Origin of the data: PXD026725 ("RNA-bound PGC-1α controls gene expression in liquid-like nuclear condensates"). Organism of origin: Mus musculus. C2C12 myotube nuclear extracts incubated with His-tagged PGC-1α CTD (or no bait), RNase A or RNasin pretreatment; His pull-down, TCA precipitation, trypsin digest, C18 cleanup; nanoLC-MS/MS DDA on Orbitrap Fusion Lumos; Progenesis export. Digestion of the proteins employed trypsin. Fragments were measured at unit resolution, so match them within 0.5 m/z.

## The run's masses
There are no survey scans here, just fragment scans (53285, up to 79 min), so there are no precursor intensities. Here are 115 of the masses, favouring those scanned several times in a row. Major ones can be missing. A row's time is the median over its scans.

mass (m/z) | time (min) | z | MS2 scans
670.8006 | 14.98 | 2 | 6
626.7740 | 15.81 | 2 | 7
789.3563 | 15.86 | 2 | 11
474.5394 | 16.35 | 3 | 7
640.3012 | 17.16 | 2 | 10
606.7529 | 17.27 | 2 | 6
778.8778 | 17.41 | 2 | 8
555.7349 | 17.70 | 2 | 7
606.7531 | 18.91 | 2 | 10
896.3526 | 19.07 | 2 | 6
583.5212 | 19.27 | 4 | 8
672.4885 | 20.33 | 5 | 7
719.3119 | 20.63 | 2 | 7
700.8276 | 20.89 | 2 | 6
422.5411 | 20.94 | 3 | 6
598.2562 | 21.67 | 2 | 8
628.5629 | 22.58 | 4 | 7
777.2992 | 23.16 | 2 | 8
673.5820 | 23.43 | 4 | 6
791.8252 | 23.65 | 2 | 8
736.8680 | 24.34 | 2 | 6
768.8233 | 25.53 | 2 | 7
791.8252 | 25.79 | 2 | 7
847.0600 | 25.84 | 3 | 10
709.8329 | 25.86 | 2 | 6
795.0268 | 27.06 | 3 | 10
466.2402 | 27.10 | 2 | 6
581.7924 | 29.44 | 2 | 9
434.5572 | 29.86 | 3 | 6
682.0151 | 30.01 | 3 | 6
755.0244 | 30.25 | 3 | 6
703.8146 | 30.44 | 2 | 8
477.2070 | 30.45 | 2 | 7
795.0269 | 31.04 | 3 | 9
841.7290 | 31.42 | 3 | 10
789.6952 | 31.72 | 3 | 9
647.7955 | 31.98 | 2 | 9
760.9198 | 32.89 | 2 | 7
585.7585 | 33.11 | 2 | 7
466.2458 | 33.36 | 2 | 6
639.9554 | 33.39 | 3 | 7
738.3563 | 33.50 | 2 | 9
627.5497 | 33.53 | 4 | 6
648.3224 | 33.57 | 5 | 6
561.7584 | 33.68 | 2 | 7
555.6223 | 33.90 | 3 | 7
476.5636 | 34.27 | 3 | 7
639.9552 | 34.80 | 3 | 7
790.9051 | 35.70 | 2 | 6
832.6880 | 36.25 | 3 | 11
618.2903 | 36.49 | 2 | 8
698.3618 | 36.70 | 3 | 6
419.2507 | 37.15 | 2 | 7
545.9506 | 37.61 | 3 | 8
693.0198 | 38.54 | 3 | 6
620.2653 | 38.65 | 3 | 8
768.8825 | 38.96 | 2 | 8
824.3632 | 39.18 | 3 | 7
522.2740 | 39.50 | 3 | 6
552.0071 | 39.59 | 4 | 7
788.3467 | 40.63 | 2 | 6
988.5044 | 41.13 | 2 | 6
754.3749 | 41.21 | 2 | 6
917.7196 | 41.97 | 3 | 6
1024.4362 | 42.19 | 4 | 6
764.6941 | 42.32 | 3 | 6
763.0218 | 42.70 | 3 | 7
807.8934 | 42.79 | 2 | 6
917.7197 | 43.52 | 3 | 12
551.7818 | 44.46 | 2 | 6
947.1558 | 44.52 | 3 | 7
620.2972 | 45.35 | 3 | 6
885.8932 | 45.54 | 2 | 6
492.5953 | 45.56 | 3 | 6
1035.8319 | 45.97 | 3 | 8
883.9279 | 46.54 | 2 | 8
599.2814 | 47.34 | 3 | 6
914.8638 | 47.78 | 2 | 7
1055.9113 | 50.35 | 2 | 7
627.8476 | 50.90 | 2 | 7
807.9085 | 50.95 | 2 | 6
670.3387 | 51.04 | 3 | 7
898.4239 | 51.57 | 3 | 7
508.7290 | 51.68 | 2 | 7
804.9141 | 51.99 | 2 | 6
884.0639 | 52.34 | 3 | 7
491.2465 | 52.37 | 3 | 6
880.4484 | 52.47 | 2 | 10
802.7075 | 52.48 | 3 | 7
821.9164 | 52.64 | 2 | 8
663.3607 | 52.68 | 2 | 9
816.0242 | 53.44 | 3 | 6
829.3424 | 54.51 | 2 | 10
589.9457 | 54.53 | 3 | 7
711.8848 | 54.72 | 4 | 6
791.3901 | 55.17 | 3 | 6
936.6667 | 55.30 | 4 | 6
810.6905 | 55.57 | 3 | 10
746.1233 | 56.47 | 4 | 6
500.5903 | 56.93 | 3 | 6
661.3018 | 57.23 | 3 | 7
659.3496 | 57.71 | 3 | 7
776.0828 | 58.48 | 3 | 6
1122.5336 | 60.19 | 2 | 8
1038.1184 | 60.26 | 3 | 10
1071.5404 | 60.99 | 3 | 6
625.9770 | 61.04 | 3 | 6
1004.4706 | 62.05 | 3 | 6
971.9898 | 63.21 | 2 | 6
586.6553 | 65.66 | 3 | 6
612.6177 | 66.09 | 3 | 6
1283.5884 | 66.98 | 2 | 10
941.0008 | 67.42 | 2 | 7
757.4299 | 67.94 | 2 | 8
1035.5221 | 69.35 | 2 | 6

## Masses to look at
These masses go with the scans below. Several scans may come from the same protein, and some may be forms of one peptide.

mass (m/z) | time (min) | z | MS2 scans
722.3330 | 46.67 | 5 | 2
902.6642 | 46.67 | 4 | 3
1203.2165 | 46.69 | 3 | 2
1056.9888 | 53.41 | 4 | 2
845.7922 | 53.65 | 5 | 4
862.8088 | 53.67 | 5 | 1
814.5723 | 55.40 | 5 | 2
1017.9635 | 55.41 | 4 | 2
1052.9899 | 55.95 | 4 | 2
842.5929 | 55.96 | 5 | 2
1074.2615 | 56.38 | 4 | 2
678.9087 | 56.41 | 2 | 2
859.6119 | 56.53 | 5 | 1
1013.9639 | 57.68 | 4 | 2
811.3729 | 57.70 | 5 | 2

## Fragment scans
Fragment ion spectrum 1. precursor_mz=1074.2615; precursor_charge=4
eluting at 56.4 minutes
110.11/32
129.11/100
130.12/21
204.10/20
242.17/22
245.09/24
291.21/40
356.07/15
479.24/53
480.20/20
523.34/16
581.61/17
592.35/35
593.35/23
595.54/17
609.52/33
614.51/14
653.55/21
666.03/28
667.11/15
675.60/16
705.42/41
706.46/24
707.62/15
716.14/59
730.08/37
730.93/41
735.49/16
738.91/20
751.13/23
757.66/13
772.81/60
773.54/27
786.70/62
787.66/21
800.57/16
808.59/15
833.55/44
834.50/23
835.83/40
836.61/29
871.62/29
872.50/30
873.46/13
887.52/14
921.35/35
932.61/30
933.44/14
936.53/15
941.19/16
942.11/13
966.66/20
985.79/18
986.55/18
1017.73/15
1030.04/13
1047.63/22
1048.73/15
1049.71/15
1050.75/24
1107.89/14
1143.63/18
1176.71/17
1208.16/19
Marked peaks:
- 204.10: y2
- 291.21: y3
- 479.24: y5
- 592.35: y6
- 705.42: y7
- 833.55: y8
- 932.61: y9
- 1047.63: y10
- 1176.71: y11
- 653.55: y12++
- 941.19: y17++
- 242.17: b2
- 936.53: b9
- 730.08: b14++
- 786.70: b15++
- 835.83: b16++
- 871.62: b17++
- 921.35: b18++
- 1107.89: b21++
- 129.11: y1-H2O
- 110.11: H immonium
- 480.20: y5 isotope
- 706.46: y7 isotope
- 834.50: y8 isotope
- 933.44: y9 isotope
- 1048.73: y10 isotope
Rank 1: LKC[Carbamidomethyl]GSGPVHISGQHLVAVEEDAESEDEDEEDVKLLGMSGK [high]
From: Nucleophosmin (Npm1, Q61937)

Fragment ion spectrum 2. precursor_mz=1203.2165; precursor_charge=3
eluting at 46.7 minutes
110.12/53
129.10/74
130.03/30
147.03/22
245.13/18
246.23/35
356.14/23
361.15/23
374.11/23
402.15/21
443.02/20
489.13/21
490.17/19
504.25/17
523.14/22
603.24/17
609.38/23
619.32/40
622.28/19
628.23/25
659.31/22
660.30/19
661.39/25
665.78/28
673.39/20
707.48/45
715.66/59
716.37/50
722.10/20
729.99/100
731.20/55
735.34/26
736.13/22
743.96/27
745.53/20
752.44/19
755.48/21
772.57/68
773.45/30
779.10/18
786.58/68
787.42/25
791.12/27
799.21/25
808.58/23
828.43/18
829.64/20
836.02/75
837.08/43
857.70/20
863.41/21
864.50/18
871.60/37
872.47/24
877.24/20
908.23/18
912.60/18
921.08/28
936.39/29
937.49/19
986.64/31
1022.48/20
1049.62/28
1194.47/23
Compared with scan 1, this peptide measures about 686.39 Da lighter. Shared peaks include scan 1's b9, b14++, b15++, b16++, b17++ and b18++. Shifted by that mass: scan 1's y8 to 147.03 (y1 here), y9 to 246.23 (y2 here), y10 to 361.15 (y3 here).
Marked peaks:
- 147.03: y1
- 246.23: y2
- 361.15: y3
- 619.32: y5
- 863.41: y7
- 1194.47: y10
- 755.48: y13++
- 402.15: b3
- 603.24: b6
- 936.39: b9
- 1049.62: b10
- 661.39: b13++
- 729.99: b14++
- 786.58: b15++
- 836.02: b16++
- 871.60: b17++
- 921.08: b18++
- 129.10: y1-H2O
- 374.11: a3
- 110.12: H immonium
- 937.49: b9 isotope
Rank 1: LKC[Carbamidomethyl]GSGPVHISGQHLVAVEEDAESEDEDEEDVK [high]
From: Nucleophosmin (Npm1, Q61937)

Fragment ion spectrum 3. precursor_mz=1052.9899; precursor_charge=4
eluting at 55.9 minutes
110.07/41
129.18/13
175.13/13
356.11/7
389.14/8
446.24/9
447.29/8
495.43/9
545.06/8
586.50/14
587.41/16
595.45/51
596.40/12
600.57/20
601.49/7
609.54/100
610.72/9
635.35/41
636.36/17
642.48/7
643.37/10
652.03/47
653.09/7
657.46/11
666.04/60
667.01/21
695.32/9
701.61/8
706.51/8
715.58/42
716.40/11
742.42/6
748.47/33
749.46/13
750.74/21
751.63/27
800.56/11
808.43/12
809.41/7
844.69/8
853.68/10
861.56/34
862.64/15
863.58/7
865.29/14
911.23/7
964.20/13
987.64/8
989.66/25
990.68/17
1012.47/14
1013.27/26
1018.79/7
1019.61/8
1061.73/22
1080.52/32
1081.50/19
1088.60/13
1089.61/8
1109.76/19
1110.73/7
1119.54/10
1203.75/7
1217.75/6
Marked peaks:
- 175.13: y1
- 635.35: y6
- 748.47: y7
- 861.56: y8
- 989.66: y9
- 495.43: y9++
- 1088.60: y10
- 545.06: y10++
- 1203.75: y11
- 853.68: y15++
- 695.32: b7
- 808.43: b8
- 1080.52: b11
- 609.54: b12++
- 666.04: b13++
- 715.58: b14++
- 800.56: b16++
- 110.07: H immonium
- 636.36: y6 isotope
- 749.46: y7 isotope
- 809.41: b8 isotope
- 862.64: y8 isotope
- 990.68: y9 isotope
- 1081.50: b11 isotope
- 1089.61: y10 isotope
Rank 1: C[Carbamidomethyl]GSGPVHISGQHLVAVEEDAESEDEDEEDVKLLGMSGKR [high]
From: Nucleophosmin (Npm1, Q61937)

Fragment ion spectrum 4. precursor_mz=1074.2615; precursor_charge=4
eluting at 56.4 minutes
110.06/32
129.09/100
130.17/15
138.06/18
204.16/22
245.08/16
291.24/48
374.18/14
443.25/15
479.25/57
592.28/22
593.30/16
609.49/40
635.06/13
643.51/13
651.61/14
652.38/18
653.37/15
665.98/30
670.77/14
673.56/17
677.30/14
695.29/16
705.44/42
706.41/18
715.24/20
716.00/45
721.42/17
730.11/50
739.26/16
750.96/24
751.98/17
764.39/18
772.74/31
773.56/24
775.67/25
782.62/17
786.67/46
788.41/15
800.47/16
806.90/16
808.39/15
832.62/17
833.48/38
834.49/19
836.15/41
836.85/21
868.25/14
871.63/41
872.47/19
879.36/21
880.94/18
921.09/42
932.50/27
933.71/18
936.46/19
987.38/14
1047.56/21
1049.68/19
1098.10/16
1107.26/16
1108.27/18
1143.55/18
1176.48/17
The same precursor as scan 1 and at about the same time. The peaks in common include that scan's y2, y3, y5, y6, y7, y8, y9 and y10.
Marked peaks:
- 204.16: y2
- 291.24: y3
- 479.25: y5
- 592.28: y6
- 705.44: y7
- 833.48: y8
- 932.50: y9
- 1047.56: y10
- 936.46: b9
- 730.11: b14++
- 786.67: b15++
- 836.15: b16++
- 871.63: b17++
- 921.09: b18++
- 1143.55: b22++
- 129.09: y1-H2O
- 374.18: a3
- 775.67: y14++ or y21+++
- 110.06: H immonium
- 706.41: y7 isotope
- 834.49: y8 isotope
Rank 1: LKC[Carbamidomethyl]GSGPVHISGQHLVAVEEDAESEDEDEEDVKLLGMSGK [high]
From: Nucleophosmin (Npm1, Q61937)

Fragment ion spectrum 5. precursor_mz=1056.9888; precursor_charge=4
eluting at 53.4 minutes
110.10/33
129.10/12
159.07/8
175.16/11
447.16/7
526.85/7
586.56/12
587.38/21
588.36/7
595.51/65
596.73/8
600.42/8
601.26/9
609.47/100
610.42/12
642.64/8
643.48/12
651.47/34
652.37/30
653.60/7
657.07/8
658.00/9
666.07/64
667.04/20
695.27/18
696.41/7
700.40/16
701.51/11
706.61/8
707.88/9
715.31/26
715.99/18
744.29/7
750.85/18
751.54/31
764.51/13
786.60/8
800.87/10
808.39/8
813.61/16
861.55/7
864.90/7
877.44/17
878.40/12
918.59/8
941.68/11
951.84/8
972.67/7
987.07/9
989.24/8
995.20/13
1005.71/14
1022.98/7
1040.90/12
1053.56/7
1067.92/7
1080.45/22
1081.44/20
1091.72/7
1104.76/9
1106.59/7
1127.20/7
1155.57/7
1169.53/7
Against scan 3, the neutral mass is about 16.00 Da heavier. Shared peaks include scan 3's b7, b8, b11, b12++, b13++, b14++ and y1. Shifted by that mass, divided by the ion's charge: that scan's y6 to 651.47, y7 to 764.51, y9 to 1005.71, y10 to 1104.76, y15++ to 861.55.
Marked peaks:
- 175.16: y1
- 447.16: y4
- 651.47: y6
- 764.51: y7
- 1005.71: y9
- 1104.76: y10
- 861.55: y15++
- 1091.72: y19++
- 1127.20: y20++
- 695.27: b7
- 808.39: b8
- 1080.45: b11
- 609.47: b12++
- 666.07: b13++
- 715.31: b14++
- 750.85: b15++
- 864.90: b17++
- 987.07: b19++
- 877.44: y8 or b9-H2O
- 110.10: H immonium
- 696.41: b7 isotope
Rank 1: C[Carbamidomethyl]GSGPVHISGQHLVAVEEDAESEDEDEEDVKLLGM[Oxidation]SGKR [high]
From: Nucleophosmin (Npm1, Q61937)

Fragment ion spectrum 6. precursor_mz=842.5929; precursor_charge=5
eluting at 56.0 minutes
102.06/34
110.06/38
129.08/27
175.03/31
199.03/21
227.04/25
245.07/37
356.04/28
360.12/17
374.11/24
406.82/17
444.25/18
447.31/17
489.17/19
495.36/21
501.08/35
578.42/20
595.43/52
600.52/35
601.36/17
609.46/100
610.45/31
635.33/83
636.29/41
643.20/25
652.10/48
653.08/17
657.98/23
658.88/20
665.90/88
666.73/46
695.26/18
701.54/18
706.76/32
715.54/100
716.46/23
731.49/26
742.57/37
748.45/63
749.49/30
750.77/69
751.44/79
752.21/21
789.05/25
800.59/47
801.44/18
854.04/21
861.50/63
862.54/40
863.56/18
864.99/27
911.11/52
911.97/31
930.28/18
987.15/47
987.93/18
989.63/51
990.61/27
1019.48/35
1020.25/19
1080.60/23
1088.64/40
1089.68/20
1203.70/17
The same neutral mass as scan 3, at another charge and at about the same time. The peaks in common include that scan's y1, y6, y7, y8, y9, y9++, y10 and y11.
Marked peaks:
- 175.03: y1
- 360.12: y3
- 447.31: y4
- 578.42: y5
- 635.33: y6
- 748.45: y7
- 861.50: y8
- 989.63: y9
- 495.36: y9++
- 1088.64: y10
- 1203.70: y11
- 789.05: y14++
- 911.11: y16++
- 695.26: b7
- 609.46: b12++
- 665.90: b13++
- 715.54: b14++
- 800.59: b16++
- 987.15: b19++
- 864.99: b17++ or y23-H2O+++
- 1080.60: b11 or y29-H2O+++
- 110.06: H immonium
- 636.29: y6 isotope
- 749.49: y7 isotope
- 862.54: y8 isotope
- 990.61: y9 isotope
- 1089.68: y10 isotope
Rank 1: C[Carbamidomethyl]GSGPVHISGQHLVAVEEDAESEDEDEEDVKLLGMSGKR [high]
From: Nucleophosmin (Npm1, Q61937)

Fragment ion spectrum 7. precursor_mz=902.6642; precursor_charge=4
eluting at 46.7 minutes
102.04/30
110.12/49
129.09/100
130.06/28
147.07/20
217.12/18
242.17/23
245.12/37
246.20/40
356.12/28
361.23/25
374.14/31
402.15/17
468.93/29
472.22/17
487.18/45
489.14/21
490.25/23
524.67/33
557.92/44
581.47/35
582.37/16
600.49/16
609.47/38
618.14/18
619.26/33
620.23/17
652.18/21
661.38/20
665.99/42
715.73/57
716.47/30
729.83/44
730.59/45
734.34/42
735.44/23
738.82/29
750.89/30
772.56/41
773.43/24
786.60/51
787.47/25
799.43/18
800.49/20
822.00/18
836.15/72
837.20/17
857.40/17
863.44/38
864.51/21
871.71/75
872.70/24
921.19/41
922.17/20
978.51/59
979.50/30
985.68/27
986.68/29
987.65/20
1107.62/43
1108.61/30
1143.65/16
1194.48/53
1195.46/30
Same neutral mass as scan 2, at another charge and at about the same time. Shared peaks include scan 2's b17++, b18++, y1, y2, y3, y5, y7 and y10.
Marked peaks:
- 147.07: y1
- 246.20: y2
- 361.23: y3
- 490.25: y4
- 619.26: y5
- 734.34: y6
- 863.44: y7
- 978.51: y8
- 1194.48: y10
- 242.17: b2
- 402.15: b3
- 799.43: b8
- 468.93: b9++
- 661.38: b13++
- 729.83: b14++
- 786.60: b15++
- 836.15: b16++
- 557.92: b16+++
- 871.71: b17++
- 581.47: b17+++
- 921.19: b18++
- 985.68: b19++
- 738.82: b21+++
- 129.09: y1-H2O
- 472.22: y4-H2O
- 374.14: a3
- 1107.62: b21++ or y9
- 110.12: H immonium
- 620.23: y5 isotope
- 735.44: y6 isotope
- 864.51: y7 isotope
- 979.50: y8 isotope
- 1195.46: y10 isotope
Rank 1: LKC[Carbamidomethyl]GSGPVHISGQHLVAVEEDAESEDEDEEDVK [high]
From: Nucleophosmin (Npm1, Q61937)

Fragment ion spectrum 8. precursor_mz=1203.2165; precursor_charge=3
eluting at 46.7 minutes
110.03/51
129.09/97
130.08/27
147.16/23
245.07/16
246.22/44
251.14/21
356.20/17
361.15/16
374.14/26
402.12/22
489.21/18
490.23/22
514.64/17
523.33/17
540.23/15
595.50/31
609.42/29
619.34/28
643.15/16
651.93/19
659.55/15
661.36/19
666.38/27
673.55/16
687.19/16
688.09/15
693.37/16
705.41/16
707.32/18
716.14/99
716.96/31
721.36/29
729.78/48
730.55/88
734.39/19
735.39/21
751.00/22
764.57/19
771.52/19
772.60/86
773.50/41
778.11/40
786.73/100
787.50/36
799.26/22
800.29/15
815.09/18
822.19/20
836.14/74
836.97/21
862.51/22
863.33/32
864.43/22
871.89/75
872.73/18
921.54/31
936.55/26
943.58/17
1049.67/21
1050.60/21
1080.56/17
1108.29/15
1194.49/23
Same precursor as scan 2 and at about the same time. The peaks in common include that scan's b16++, b17++, y1, y2, y3, y5, y7 and y10.
Marked peaks:
- 147.16: y1
- 246.22: y2
- 361.15: y3
- 490.23: y4
- 619.34: y5
- 734.39: y6
- 863.33: y7
- 1194.49: y10
- 402.12: b3
- 936.55: b9
- 1049.67: b10
- 661.36: b13++
- 729.78: b14++
- 786.73: b15++
- 836.14: b16++
- 871.89: b17++
- 129.09: y1-H2O
- 862.51: b17-H2O++
- 110.03: H immonium
- 864.43: y7 isotope
Rank 1: LKC[Carbamidomethyl]GSGPVHISGQHLVAVEEDAESEDEDEEDVK [high]
From: Nucleophosmin (Npm1, Q61937)

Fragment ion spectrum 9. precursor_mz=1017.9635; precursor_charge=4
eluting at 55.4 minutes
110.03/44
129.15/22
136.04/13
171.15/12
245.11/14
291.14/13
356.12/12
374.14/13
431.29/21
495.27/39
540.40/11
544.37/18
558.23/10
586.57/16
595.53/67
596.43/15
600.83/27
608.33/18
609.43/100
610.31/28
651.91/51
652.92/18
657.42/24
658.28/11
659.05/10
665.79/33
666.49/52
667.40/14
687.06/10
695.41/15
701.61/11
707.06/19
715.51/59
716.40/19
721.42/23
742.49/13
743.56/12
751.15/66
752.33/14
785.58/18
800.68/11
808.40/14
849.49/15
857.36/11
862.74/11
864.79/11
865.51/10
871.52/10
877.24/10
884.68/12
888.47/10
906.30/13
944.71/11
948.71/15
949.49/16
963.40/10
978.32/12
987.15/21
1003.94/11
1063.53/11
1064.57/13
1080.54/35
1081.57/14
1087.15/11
Against scan 5, the neutral mass is about 156.10 Da lighter. Recurring here: that scan's b7, b8, b11, b12++, b13++, b14++, b15++ and b19++. Shifted by that mass: scan 5's y4 to 291.14 (y3 here), y6 to 495.27 (y5 here), y7 to 608.33 (y6 here), y9 to 849.49 (y8 here), y10 to 948.71 (y9 here).
Marked peaks:
- 291.14: y3
- 495.27: y5
- 608.33: y6
- 721.42: y7
- 849.49: y8
- 948.71: y9
- 1063.53: y10
- 857.36: y23+++
- 558.23: b6
- 695.41: b7
- 808.40: b8
- 1080.54: b11
- 609.43: b12++
- 665.79: b13++
- 715.51: b14++
- 751.15: b15++
- 800.68: b16++
- 987.15: b19++
- 1087.15: b21++
- 129.15: y1-H2O
- 110.03: H immonium
- 1081.57: b11 isotope
Rank 1: C[Carbamidomethyl]GSGPVHISGQHLVAVEEDAESEDEDEEDVKLLGM[Oxidation]SGK [high]
From: Nucleophosmin (Npm1, Q61937)

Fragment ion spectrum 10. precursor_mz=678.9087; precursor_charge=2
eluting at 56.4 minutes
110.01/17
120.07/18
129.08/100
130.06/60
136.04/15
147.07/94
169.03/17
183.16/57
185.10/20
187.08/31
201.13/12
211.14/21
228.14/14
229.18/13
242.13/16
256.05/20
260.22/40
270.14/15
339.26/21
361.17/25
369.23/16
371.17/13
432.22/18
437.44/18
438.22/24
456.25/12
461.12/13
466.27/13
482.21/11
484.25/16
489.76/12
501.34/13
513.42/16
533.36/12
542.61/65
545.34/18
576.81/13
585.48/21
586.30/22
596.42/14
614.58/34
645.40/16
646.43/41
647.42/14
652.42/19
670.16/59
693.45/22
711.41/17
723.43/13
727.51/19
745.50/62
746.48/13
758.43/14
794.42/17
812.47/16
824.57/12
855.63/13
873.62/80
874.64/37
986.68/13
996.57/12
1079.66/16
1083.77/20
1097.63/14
Marked peaks:
- 147.07: y1
- 260.22: y2
- 361.17: y3
- 432.22: y4
- 545.34: y5
- 646.43: y6
- 745.50: y7
- 873.62: y8
- 437.44: y8++
- 986.68: y9
- 1083.77: y10
- 542.61: y10++
- 614.58: y12++
- 187.08: b2
- 371.17: b4
- 484.25: b5
- 711.41: b7
- 812.47: b8
- 996.57: b10
- 1097.63: b11
- 129.08: y1-H2O
- 242.13: y2-H2O
- 727.51: y7-H2O
- 855.63: y8-H2O
- 169.03: b2-H2O
- 256.05: b3-H2O
- 466.27: b5-H2O
- 693.45: b7-H2O
- 794.42: b8-H2O
- 1079.66: b11-H2O
- 456.25: a5
- 670.16: prec-H2O++
- 647.42: y6 isotope
- 746.48: y7 isotope
- 874.64: y8 isotope
Rank 1: EGSPIKVTLATLK [high]
From: Nucleophosmin (Npm1, Q61937)

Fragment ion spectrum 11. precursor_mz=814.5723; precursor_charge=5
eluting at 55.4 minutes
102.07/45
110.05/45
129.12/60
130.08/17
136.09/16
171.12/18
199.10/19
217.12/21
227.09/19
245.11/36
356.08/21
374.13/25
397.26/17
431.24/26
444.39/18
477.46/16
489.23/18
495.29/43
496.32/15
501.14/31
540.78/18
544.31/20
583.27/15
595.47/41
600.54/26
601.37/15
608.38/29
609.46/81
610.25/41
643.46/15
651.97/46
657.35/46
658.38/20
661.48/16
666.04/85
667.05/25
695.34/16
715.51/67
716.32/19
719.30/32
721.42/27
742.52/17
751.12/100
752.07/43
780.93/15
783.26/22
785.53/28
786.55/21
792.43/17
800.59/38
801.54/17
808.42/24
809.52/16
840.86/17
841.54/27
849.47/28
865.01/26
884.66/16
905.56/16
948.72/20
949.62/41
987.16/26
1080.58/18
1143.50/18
Same neutral mass as scan 9, at another charge and at about the same time. The peaks in common include scan 9's b15++, b16++, b19++, y5, y6, y7, y8 and y9.
Marked peaks:
- 495.29: y5
- 608.38: y6
- 721.42: y7
- 849.47: y8
- 948.72: y9
- 661.48: y12++
- 905.56: y16++
- 695.34: b7
- 808.42: b8
- 1080.58: b11
- 540.78: b11++
- 609.46: b12++
- 666.04: b13++
- 715.51: b14++
- 751.12: b15++
- 800.59: b16++
- 865.01: b17++
- 987.16: b19++
- 129.12: y1-H2O
- 431.24: a5
- 110.05: H immonium
- 496.32: y5 isotope
- 809.52: b8 isotope
Rank 1: C[Carbamidomethyl]GSGPVHISGQHLVAVEEDAESEDEDEEDVKLLGM[Oxidation]SGK [high]
From: Nucleophosmin (Npm1, Q61937)

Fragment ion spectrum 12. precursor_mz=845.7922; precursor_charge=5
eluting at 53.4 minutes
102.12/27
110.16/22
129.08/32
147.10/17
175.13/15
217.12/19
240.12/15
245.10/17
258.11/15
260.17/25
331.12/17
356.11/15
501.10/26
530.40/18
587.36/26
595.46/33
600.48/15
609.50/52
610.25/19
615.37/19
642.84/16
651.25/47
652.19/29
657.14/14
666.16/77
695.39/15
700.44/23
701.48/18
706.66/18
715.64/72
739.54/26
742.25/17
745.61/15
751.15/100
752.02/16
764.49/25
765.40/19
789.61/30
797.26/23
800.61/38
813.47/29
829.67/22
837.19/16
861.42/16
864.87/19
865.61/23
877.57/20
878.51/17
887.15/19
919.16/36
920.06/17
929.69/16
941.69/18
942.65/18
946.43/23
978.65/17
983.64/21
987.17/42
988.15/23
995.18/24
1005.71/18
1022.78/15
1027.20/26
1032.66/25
The same neutral mass as scan 5, in a different charge state and at about the same time. The peaks in common include that scan's b13++, b14++, b15++, b19++, y1, y6, y7 and y9.
Marked peaks:
- 175.13: y1
- 651.25: y6
- 764.49: y7
- 877.57: y8
- 1005.71: y9
- 739.54: y13++
- 919.16: y16++
- 983.64: y17++
- 1027.20: y18++
- 695.39: b7
- 609.50: b12++
- 666.16: b13++
- 715.64: b14++
- 751.15: b15++
- 800.61: b16++
- 929.69: b18++
- 987.17: b19++
- 1022.78: b20++
- 797.26: b23+++ or y14++
- 110.16: H immonium
Rank 1: C[Carbamidomethyl]GSGPVHISGQHLVAVEEDAESEDEDEEDVKLLGM[Oxidation]SGKR [high]
From: Nucleophosmin (Npm1, Q61937)

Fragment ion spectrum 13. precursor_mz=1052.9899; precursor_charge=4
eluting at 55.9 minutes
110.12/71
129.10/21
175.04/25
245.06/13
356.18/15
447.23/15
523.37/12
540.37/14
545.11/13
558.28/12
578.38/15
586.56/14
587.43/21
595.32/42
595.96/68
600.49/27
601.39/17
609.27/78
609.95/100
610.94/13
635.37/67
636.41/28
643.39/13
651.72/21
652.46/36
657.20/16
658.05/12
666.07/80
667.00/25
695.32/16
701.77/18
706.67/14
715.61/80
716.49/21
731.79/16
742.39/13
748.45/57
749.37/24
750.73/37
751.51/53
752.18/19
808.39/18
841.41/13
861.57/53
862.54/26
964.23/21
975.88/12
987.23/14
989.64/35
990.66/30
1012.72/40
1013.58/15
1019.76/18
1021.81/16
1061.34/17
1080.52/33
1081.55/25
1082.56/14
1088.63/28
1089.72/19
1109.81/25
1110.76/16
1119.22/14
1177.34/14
Same precursor as scan 3 and at about the same time. The peaks in common include scan 3's b14++, y1, y6, y7, y8, y9, y10 and y10++.
Marked peaks:
- 175.04: y1
- 447.23: y4
- 578.38: y5
- 635.37: y6
- 748.45: y7
- 861.57: y8
- 989.64: y9
- 1088.63: y10
- 545.11: y10++
- 1119.22: y20++
- 558.28: b6
- 695.32: b7
- 808.39: b8
- 1080.52: b11
- 609.27: b12++
- 666.07: b13++
- 715.61: b14++
- 987.23: b19++
- 110.12: H immonium
- 636.41: y6 isotope
- 749.37: y7 isotope
- 862.54: y8 isotope
- 1081.55: b11 isotope
- 1089.72: y10 isotope
Rank 1: C[Carbamidomethyl]GSGPVHISGQHLVAVEEDAESEDEDEEDVKLLGMSGKR [high]
From: Nucleophosmin (Npm1, Q61937)

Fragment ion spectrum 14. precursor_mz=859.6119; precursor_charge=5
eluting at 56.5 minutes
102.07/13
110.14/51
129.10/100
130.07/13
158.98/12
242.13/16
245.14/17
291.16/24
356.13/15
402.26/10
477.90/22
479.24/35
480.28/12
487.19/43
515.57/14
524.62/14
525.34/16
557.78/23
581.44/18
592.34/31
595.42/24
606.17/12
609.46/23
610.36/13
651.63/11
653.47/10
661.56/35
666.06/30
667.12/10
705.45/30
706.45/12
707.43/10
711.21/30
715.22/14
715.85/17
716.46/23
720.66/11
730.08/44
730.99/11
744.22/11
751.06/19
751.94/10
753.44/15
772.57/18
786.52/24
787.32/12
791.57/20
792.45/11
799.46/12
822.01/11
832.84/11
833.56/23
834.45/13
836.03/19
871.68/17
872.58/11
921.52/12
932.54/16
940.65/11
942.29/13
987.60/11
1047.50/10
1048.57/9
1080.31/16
Same neutral mass as scan 1, at another charge and at about the same time. The peaks in common include that scan's b16++, y3, y5, y6, y7, y8, y9 and y12++.
Marked peaks:
- 291.16: y3
- 479.24: y5
- 592.34: y6
- 705.45: y7
- 833.56: y8
- 932.54: y9
- 653.47: y12++
- 711.21: y13++
- 242.13: b2
- 402.26: b3
- 799.46: b8
- 525.34: b10++
- 661.56: b13++
- 730.08: b14++
- 786.52: b15++
- 836.03: b16++
- 129.10: y1-H2O
- 1047.50: y10 or y29-H2O+++
- 110.14: H immonium
- 480.28: y5 isotope
- 706.45: y7 isotope
- 834.45: y8 isotope
Rank 1: LKC[Carbamidomethyl]GSGPVHISGQHLVAVEEDAESEDEDEEDVKLLGMSGK [high]
From: Nucleophosmin (Npm1, Q61937)

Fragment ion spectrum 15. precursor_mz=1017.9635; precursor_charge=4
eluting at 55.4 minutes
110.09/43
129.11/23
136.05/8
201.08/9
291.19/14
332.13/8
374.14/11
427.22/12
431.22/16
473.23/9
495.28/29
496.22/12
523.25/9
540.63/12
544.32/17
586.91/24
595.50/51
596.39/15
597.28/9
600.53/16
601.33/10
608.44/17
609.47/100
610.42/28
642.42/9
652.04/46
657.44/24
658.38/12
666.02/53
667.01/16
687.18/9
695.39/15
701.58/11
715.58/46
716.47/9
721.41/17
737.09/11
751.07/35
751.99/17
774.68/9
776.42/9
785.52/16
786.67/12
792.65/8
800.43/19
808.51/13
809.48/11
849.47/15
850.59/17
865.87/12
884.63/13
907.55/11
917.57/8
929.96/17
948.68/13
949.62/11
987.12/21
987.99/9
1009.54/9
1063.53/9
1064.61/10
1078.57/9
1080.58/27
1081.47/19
Same precursor as scan 9 and at about the same time. The peaks in common include scan 9's b16++, b19++, y3, y5, y6, y7, y8 and y9.
Marked peaks:
- 291.19: y3
- 495.28: y5
- 608.44: y6
- 721.41: y7
- 849.47: y8
- 948.68: y9
- 695.39: b7
- 808.51: b8
- 1080.58: b11
- 609.47: b12++
- 666.02: b13++
- 715.58: b14++
- 751.07: b15++
- 800.43: b16++
- 987.12: b19++
- 129.11: y1-H2O
- 1063.53: y10 or b11-NH3
- 110.09: H immonium
- 496.22: y5 isotope
- 1081.47: b11 isotope
Rank 1: C[Carbamidomethyl]GSGPVHISGQHLVAVEEDAESEDEDEEDVKLLGM[Oxidation]SGK [fairly high]
From: Nucleophosmin (Npm1, Q61937)

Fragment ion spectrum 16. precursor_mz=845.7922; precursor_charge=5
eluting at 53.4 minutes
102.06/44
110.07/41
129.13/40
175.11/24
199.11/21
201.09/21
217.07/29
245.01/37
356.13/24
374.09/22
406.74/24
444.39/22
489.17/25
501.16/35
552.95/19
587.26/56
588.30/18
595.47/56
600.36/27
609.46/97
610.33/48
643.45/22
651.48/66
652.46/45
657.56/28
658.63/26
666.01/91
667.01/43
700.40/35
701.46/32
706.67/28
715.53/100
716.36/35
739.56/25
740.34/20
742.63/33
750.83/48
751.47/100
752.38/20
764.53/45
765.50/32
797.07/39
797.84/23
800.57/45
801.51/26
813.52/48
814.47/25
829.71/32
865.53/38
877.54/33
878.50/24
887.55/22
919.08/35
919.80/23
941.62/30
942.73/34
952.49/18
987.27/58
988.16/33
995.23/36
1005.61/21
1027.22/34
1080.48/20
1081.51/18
The same precursor as scan 12 and at about the same time. Recurring here: that scan's y1, y6, y7, y8, y9, y13++, y16++ and y18++.
Marked peaks:
- 175.11: y1
- 651.48: y6
- 764.53: y7
- 877.54: y8
- 1005.61: y9
- 552.95: y10++
- 739.56: y13++
- 919.08: y16++
- 1027.22: y18++
- 952.49: b10
- 1080.48: b11
- 609.46: b12++
- 666.01: b13++
- 715.53: b14++
- 750.83: b15++
- 800.57: b16++
- 987.27: b19++
- 797.07: y14++ or b23+++
- 110.07: H immonium
- 878.50: y8 isotope
Rank 1: C[Carbamidomethyl]GSGPVHISGQHLVAVEEDAESEDEDEEDVKLLGM[Oxidation]SGKR [high]
From: Nucleophosmin (Npm1, Q61937)

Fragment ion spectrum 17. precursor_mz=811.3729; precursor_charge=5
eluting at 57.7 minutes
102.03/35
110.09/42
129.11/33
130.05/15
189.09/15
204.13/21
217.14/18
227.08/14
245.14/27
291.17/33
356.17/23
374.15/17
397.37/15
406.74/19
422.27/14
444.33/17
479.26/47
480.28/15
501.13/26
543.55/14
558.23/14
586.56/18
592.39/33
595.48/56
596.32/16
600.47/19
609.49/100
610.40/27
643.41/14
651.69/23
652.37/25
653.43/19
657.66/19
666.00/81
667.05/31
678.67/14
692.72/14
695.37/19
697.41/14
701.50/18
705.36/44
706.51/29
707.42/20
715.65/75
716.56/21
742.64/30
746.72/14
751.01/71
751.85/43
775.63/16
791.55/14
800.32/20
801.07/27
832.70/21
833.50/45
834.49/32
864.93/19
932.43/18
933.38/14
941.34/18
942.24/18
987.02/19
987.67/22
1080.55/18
Against scan 9, the neutral mass is about 16.00 Da lighter. The peaks in common include that scan's b11, b12++, b13++, b14++, b15++, b16++, b19++ and y3. Shifted by that mass: that scan's y5 to 479.26, y6 to 592.39, y7 to 705.36, y8 to 833.50, y9 to 932.43.
Marked peaks:
- 204.13: y2
- 291.17: y3
- 422.27: y4
- 479.26: y5
- 592.39: y6
- 705.36: y7
- 833.50: y8
- 932.43: y9
- 558.23: b6
- 695.37: b7
- 1080.55: b11
- 609.49: b12++
- 666.00: b13++
- 715.65: b14++
- 751.01: b15++
- 800.32: b16++
- 864.93: b17++
- 987.02: b19++
- 129.11: y1-H2O
- 775.63: y14++ or y21+++
- 110.09: H immonium
- 480.28: y5 isotope
Rank 1: C[Carbamidomethyl]GSGPVHISGQHLVAVEEDAESEDEDEEDVKLLGMSGK [high]
From: Nucleophosmin (Npm1, Q61937)

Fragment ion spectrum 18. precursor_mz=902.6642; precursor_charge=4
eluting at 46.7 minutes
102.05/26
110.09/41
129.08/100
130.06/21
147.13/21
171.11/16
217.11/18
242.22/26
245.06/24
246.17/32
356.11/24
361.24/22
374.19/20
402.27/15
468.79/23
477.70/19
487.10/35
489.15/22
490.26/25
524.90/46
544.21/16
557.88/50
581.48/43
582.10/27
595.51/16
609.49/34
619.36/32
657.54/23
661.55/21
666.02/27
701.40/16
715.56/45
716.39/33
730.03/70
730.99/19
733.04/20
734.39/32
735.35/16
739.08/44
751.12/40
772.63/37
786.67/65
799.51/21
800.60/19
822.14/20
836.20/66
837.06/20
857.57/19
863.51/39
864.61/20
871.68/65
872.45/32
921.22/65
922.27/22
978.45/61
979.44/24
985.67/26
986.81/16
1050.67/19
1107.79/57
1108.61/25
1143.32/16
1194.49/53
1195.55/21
Same precursor as scan 7 and at about the same time. Shared peaks include that scan's y2, y3, y4, y5, y6, y7, y8 and y10.
Marked peaks:
- 147.13: y1
- 246.17: y2
- 361.24: y3
- 490.26: y4
- 619.36: y5
- 734.39: y6
- 863.51: y7
- 978.45: y8
- 1194.49: y10
- 242.22: b2
- 402.27: b3
- 799.51: b8
- 468.79: b9++
- 661.55: b13++
- 730.03: b14++
- 786.67: b15++
- 836.20: b16++
- 557.88: b16+++
- 871.68: b17++
- 581.48: b17+++
- 921.22: b18++
- 985.67: b19++
- 657.54: b19+++
- 1107.79: b21++
- 739.08: b21+++
- 1143.32: b22++
- 129.08: y1-H2O
- 374.19: a3
- 110.09: H immonium
- 735.35: y6 isotope
- 864.61: y7 isotope
- 979.44: y8 isotope
- 1195.55: y10 isotope
Rank 1: LKC[Carbamidomethyl]GSGPVHISGQHLVAVEEDAESEDEDEEDVK [high]
From: Nucleophosmin (Npm1, Q61937)

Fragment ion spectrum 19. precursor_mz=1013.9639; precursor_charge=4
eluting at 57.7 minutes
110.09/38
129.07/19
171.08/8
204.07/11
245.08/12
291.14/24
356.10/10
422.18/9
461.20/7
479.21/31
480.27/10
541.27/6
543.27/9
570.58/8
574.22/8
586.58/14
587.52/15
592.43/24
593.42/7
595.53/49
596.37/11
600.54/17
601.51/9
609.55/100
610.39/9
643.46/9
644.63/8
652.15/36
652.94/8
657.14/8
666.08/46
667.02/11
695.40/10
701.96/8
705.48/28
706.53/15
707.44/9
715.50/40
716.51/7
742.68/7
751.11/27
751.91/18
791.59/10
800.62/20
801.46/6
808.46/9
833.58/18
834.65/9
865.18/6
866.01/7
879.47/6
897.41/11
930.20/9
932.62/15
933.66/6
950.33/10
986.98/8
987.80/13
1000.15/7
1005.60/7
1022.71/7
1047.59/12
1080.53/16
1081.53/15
The same neutral mass as scan 17, in a different charge state and at about the same time. Shared peaks include scan 17's y2, y3, y4, y5, y6, y7, y8 and y9.
Marked peaks:
- 204.07: y2
- 291.14: y3
- 422.18: y4
- 479.21: y5
- 592.43: y6
- 705.48: y7
- 833.58: y8
- 932.62: y9
- 1047.59: y10
- 897.41: y16++
- 1005.60: y18++
- 695.40: b7
- 808.46: b8
- 1080.53: b11
- 609.55: b12++
- 666.08: b13++
- 715.50: b14++
- 751.11: b15++
- 800.62: b16++
- 865.18: b17++
- 986.98: b19++
- 1022.71: b20++
- 129.07: y1-H2O
- 461.20: y5-H2O
- 110.09: H immonium
- 480.27: y5 isotope
- 593.42: y6 isotope
- 706.53: y7 isotope
- 834.65: y8 isotope
- 933.66: y9 isotope
Rank 1: C[Carbamidomethyl]GSGPVHISGQHLVAVEEDAESEDEDEEDVKLLGMSGK [high]
From: Nucleophosmin (Npm1, Q61937)

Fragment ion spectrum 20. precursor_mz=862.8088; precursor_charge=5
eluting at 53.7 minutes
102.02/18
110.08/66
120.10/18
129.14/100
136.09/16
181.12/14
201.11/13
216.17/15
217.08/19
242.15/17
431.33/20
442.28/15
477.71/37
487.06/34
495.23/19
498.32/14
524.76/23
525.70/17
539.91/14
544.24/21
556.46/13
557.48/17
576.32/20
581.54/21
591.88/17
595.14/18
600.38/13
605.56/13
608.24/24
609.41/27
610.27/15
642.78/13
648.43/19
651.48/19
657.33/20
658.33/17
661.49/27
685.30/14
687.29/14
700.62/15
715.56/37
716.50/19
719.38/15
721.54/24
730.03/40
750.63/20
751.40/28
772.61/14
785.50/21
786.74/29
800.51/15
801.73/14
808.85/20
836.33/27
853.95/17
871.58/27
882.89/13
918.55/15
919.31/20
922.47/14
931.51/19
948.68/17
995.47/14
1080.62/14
Compared with scan 14, the neutral mass is about 15.98 Da heavier. Shared peaks include that scan's b2 and b14++. Shifted by that mass: scan 14's y5 to 495.23, y6 to 608.24, y7 to 721.54, y9 to 948.68.
Marked peaks:
- 495.23: y5
- 608.24: y6
- 721.54: y7
- 948.68: y9
- 242.15: b2
- 730.03: b14++
- 129.14: y1-H2O
- 931.51: y9-NH3
- 442.28: b4-NH3
- 918.55: b9-H2O
- 661.49: b13++ or y12++
- 110.08: H immonium
Rank 1: LKC[Carbamidomethyl]GSGPVHISGQHLVAVEEDAESEDEDEEDVKLLGM[Oxidation]SGK [fairly high]
From: Nucleophosmin (Npm1, Q61937)

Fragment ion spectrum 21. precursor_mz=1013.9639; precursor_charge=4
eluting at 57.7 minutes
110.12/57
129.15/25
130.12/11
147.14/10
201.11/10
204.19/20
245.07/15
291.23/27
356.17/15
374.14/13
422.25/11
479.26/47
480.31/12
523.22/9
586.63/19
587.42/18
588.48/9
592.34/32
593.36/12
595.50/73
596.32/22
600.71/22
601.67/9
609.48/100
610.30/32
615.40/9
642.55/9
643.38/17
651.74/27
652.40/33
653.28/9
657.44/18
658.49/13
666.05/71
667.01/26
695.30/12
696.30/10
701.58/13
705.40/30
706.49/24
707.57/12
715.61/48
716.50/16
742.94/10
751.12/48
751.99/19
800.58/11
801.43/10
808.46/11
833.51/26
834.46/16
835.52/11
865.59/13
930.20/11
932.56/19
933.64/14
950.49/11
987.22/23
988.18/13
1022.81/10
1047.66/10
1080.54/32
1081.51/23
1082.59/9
Same precursor as scan 19 and at about the same time. Shared peaks include that scan's y3, y4, y5, y6, y7, y8, y9 and y10.
Marked peaks:
- 147.14: y1
- 204.19: y2
- 291.23: y3
- 422.25: y4
- 479.26: y5
- 592.34: y6
- 705.40: y7
- 833.51: y8
- 932.56: y9
- 1047.66: y10
- 695.30: b7
- 808.46: b8
- 1080.54: b11
- 609.48: b12++
- 666.05: b13++
- 715.61: b14++
- 751.12: b15++
- 800.58: b16++
- 987.22: b19++
- 1022.81: b20++
- 129.15: y1-H2O
- 110.12: H immonium
- 480.31: y5 isotope
- 593.36: y6 isotope
- 834.46: y8 isotope
- 933.64: y9 isotope
- 1081.51: b11 isotope
Rank 1: C[Carbamidomethyl]GSGPVHISGQHLVAVEEDAESEDEDEEDVKLLGMSGK [high]
From: Nucleophosmin (Npm1, Q61937)

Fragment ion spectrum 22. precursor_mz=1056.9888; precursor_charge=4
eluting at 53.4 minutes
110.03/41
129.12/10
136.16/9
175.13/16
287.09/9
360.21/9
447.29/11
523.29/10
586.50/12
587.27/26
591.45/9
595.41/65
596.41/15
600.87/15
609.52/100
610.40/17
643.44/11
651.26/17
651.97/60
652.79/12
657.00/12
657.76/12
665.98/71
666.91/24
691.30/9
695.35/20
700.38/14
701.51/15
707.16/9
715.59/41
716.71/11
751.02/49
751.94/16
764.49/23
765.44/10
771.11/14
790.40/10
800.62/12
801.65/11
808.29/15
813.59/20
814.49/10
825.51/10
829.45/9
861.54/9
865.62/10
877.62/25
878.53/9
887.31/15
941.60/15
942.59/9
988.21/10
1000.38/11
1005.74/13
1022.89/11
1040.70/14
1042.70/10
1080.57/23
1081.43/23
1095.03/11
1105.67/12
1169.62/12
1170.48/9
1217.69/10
The same precursor as scan 5 and at about the same time. Shared peaks include that scan's b14++, b15++, y1, y4, y6, y7, y9 and y15++.
Marked peaks:
- 175.13: y1
- 360.21: y3
- 447.29: y4
- 651.26: y6
- 764.49: y7
- 877.62: y8
- 1005.74: y9
- 861.54: y15++
- 695.35: b7
- 808.29: b8
- 1080.57: b11
- 1217.69: b12
- 609.52: b12++
- 665.98: b13++
- 715.59: b14++
- 751.02: b15++
- 800.62: b16++
- 287.09: b3-H2O
- 790.40: b8-H2O or y21+++
- 110.03: H immonium
- 765.44: y7 isotope
- 878.53: y8 isotope
Rank 1: C[Carbamidomethyl]GSGPVHISGQHLVAVEEDAESEDEDEEDVKLLGM[Oxidation]SGKR [high]
From: Nucleophosmin (Npm1, Q61937)

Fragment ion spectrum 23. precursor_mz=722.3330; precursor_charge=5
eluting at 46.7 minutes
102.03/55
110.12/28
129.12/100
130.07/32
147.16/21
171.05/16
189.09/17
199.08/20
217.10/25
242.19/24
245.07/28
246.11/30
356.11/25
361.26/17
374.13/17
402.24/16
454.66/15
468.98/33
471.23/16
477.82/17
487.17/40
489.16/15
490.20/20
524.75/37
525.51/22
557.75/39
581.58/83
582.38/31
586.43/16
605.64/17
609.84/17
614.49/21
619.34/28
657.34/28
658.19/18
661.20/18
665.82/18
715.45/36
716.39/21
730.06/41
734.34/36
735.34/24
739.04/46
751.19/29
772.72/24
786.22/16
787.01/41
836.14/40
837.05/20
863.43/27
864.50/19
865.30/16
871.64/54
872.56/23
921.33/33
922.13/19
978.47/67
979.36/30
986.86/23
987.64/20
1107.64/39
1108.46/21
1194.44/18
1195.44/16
The same neutral mass as scan 7, at another charge and at about the same time. The peaks in common include that scan's y2, y3, y4, y5, y6, y7, y8 and y10.
Marked peaks:
- 147.16: y1
- 246.11: y2
- 361.26: y3
- 490.20: y4
- 619.34: y5
- 734.34: y6
- 863.43: y7
- 978.47: y8
- 1194.44: y10
- 242.19: b2
- 402.24: b3
- 468.98: b9++
- 730.06: b14++
- 836.14: b16++
- 557.75: b16+++
- 871.64: b17++
- 581.58: b17+++
- 921.33: b18++
- 614.49: b18+++
- 739.04: b21+++
- 129.12: y1-H2O
- 374.13: a3
- 1107.64: b21++ or y9
- 110.12: H immonium
- 864.50: y7 isotope
- 979.36: y8 isotope
- 1195.44: y10 isotope
Rank 1: LKC[Carbamidomethyl]GSGPVHISGQHLVAVEEDAESEDEDEEDVK [high]
From: Nucleophosmin (Npm1, Q61937)

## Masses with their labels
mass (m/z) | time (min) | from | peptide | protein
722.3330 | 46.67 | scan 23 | LKC[Carbamidomethyl]GSGPVHISGQHLVAVEEDAESEDEDEEDVK | Npm1
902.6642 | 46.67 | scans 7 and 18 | LKC[Carbamidomethyl]GSGPVHISGQHLVAVEEDAESEDEDEEDVK | Npm1
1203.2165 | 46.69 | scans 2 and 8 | LKC[Carbamidomethyl]GSGPVHISGQHLVAVEEDAESEDEDEEDVK | Npm1
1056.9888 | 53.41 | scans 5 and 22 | C[Carbamidomethyl]GSGPVHISGQHLVAVEEDAESEDEDEEDVKLLGM[Oxidation]SGKR | Npm1
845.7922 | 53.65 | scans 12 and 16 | C[Carbamidomethyl]GSGPVHISGQHLVAVEEDAESEDEDEEDVKLLGM[Oxidation]SGKR | Npm1
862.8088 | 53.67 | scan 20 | LKC[Carbamidomethyl]GSGPVHISGQHLVAVEEDAESEDEDEEDVKLLGM[Oxidation]SGK | Npm1
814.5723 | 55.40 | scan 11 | C[Carbamidomethyl]GSGPVHISGQHLVAVEEDAESEDEDEEDVKLLGM[Oxidation]SGK | Npm1
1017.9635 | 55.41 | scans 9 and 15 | C[Carbamidomethyl]GSGPVHISGQHLVAVEEDAESEDEDEEDVKLLGM[Oxidation]SGK | Npm1
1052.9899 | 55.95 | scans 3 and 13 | C[Carbamidomethyl]GSGPVHISGQHLVAVEEDAESEDEDEEDVKLLGMSGKR | Npm1
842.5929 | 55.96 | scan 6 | C[Carbamidomethyl]GSGPVHISGQHLVAVEEDAESEDEDEEDVKLLGMSGKR | Npm1
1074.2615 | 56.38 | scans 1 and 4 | LKC[Carbamidomethyl]GSGPVHISGQHLVAVEEDAESEDEDEEDVKLLGMSGK | Npm1
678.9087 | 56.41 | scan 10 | EGSPIKVTLATLK | Npm1
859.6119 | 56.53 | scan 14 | LKC[Carbamidomethyl]GSGPVHISGQHLVAVEEDAESEDEDEEDVKLLGMSGK | Npm1
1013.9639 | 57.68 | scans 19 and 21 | C[Carbamidomethyl]GSGPVHISGQHLVAVEEDAESEDEDEEDVKLLGMSGK | Npm1
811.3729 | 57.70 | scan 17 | C[Carbamidomethyl]GSGPVHISGQHLVAVEEDAESEDEDEEDVKLLGMSGK | Npm1

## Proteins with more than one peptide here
- Scans 1, 2, 3, 4, 5, 6, 7, 8, 9, 10, 11, 12, 13, 14, 15, 16, 17, 18, 19, 20, 21, 22 and 23: 5 peptides of Nucleophosmin (Npm1, Q61937). These scans cover residues 68-80 and 102-142 of its 292 residues.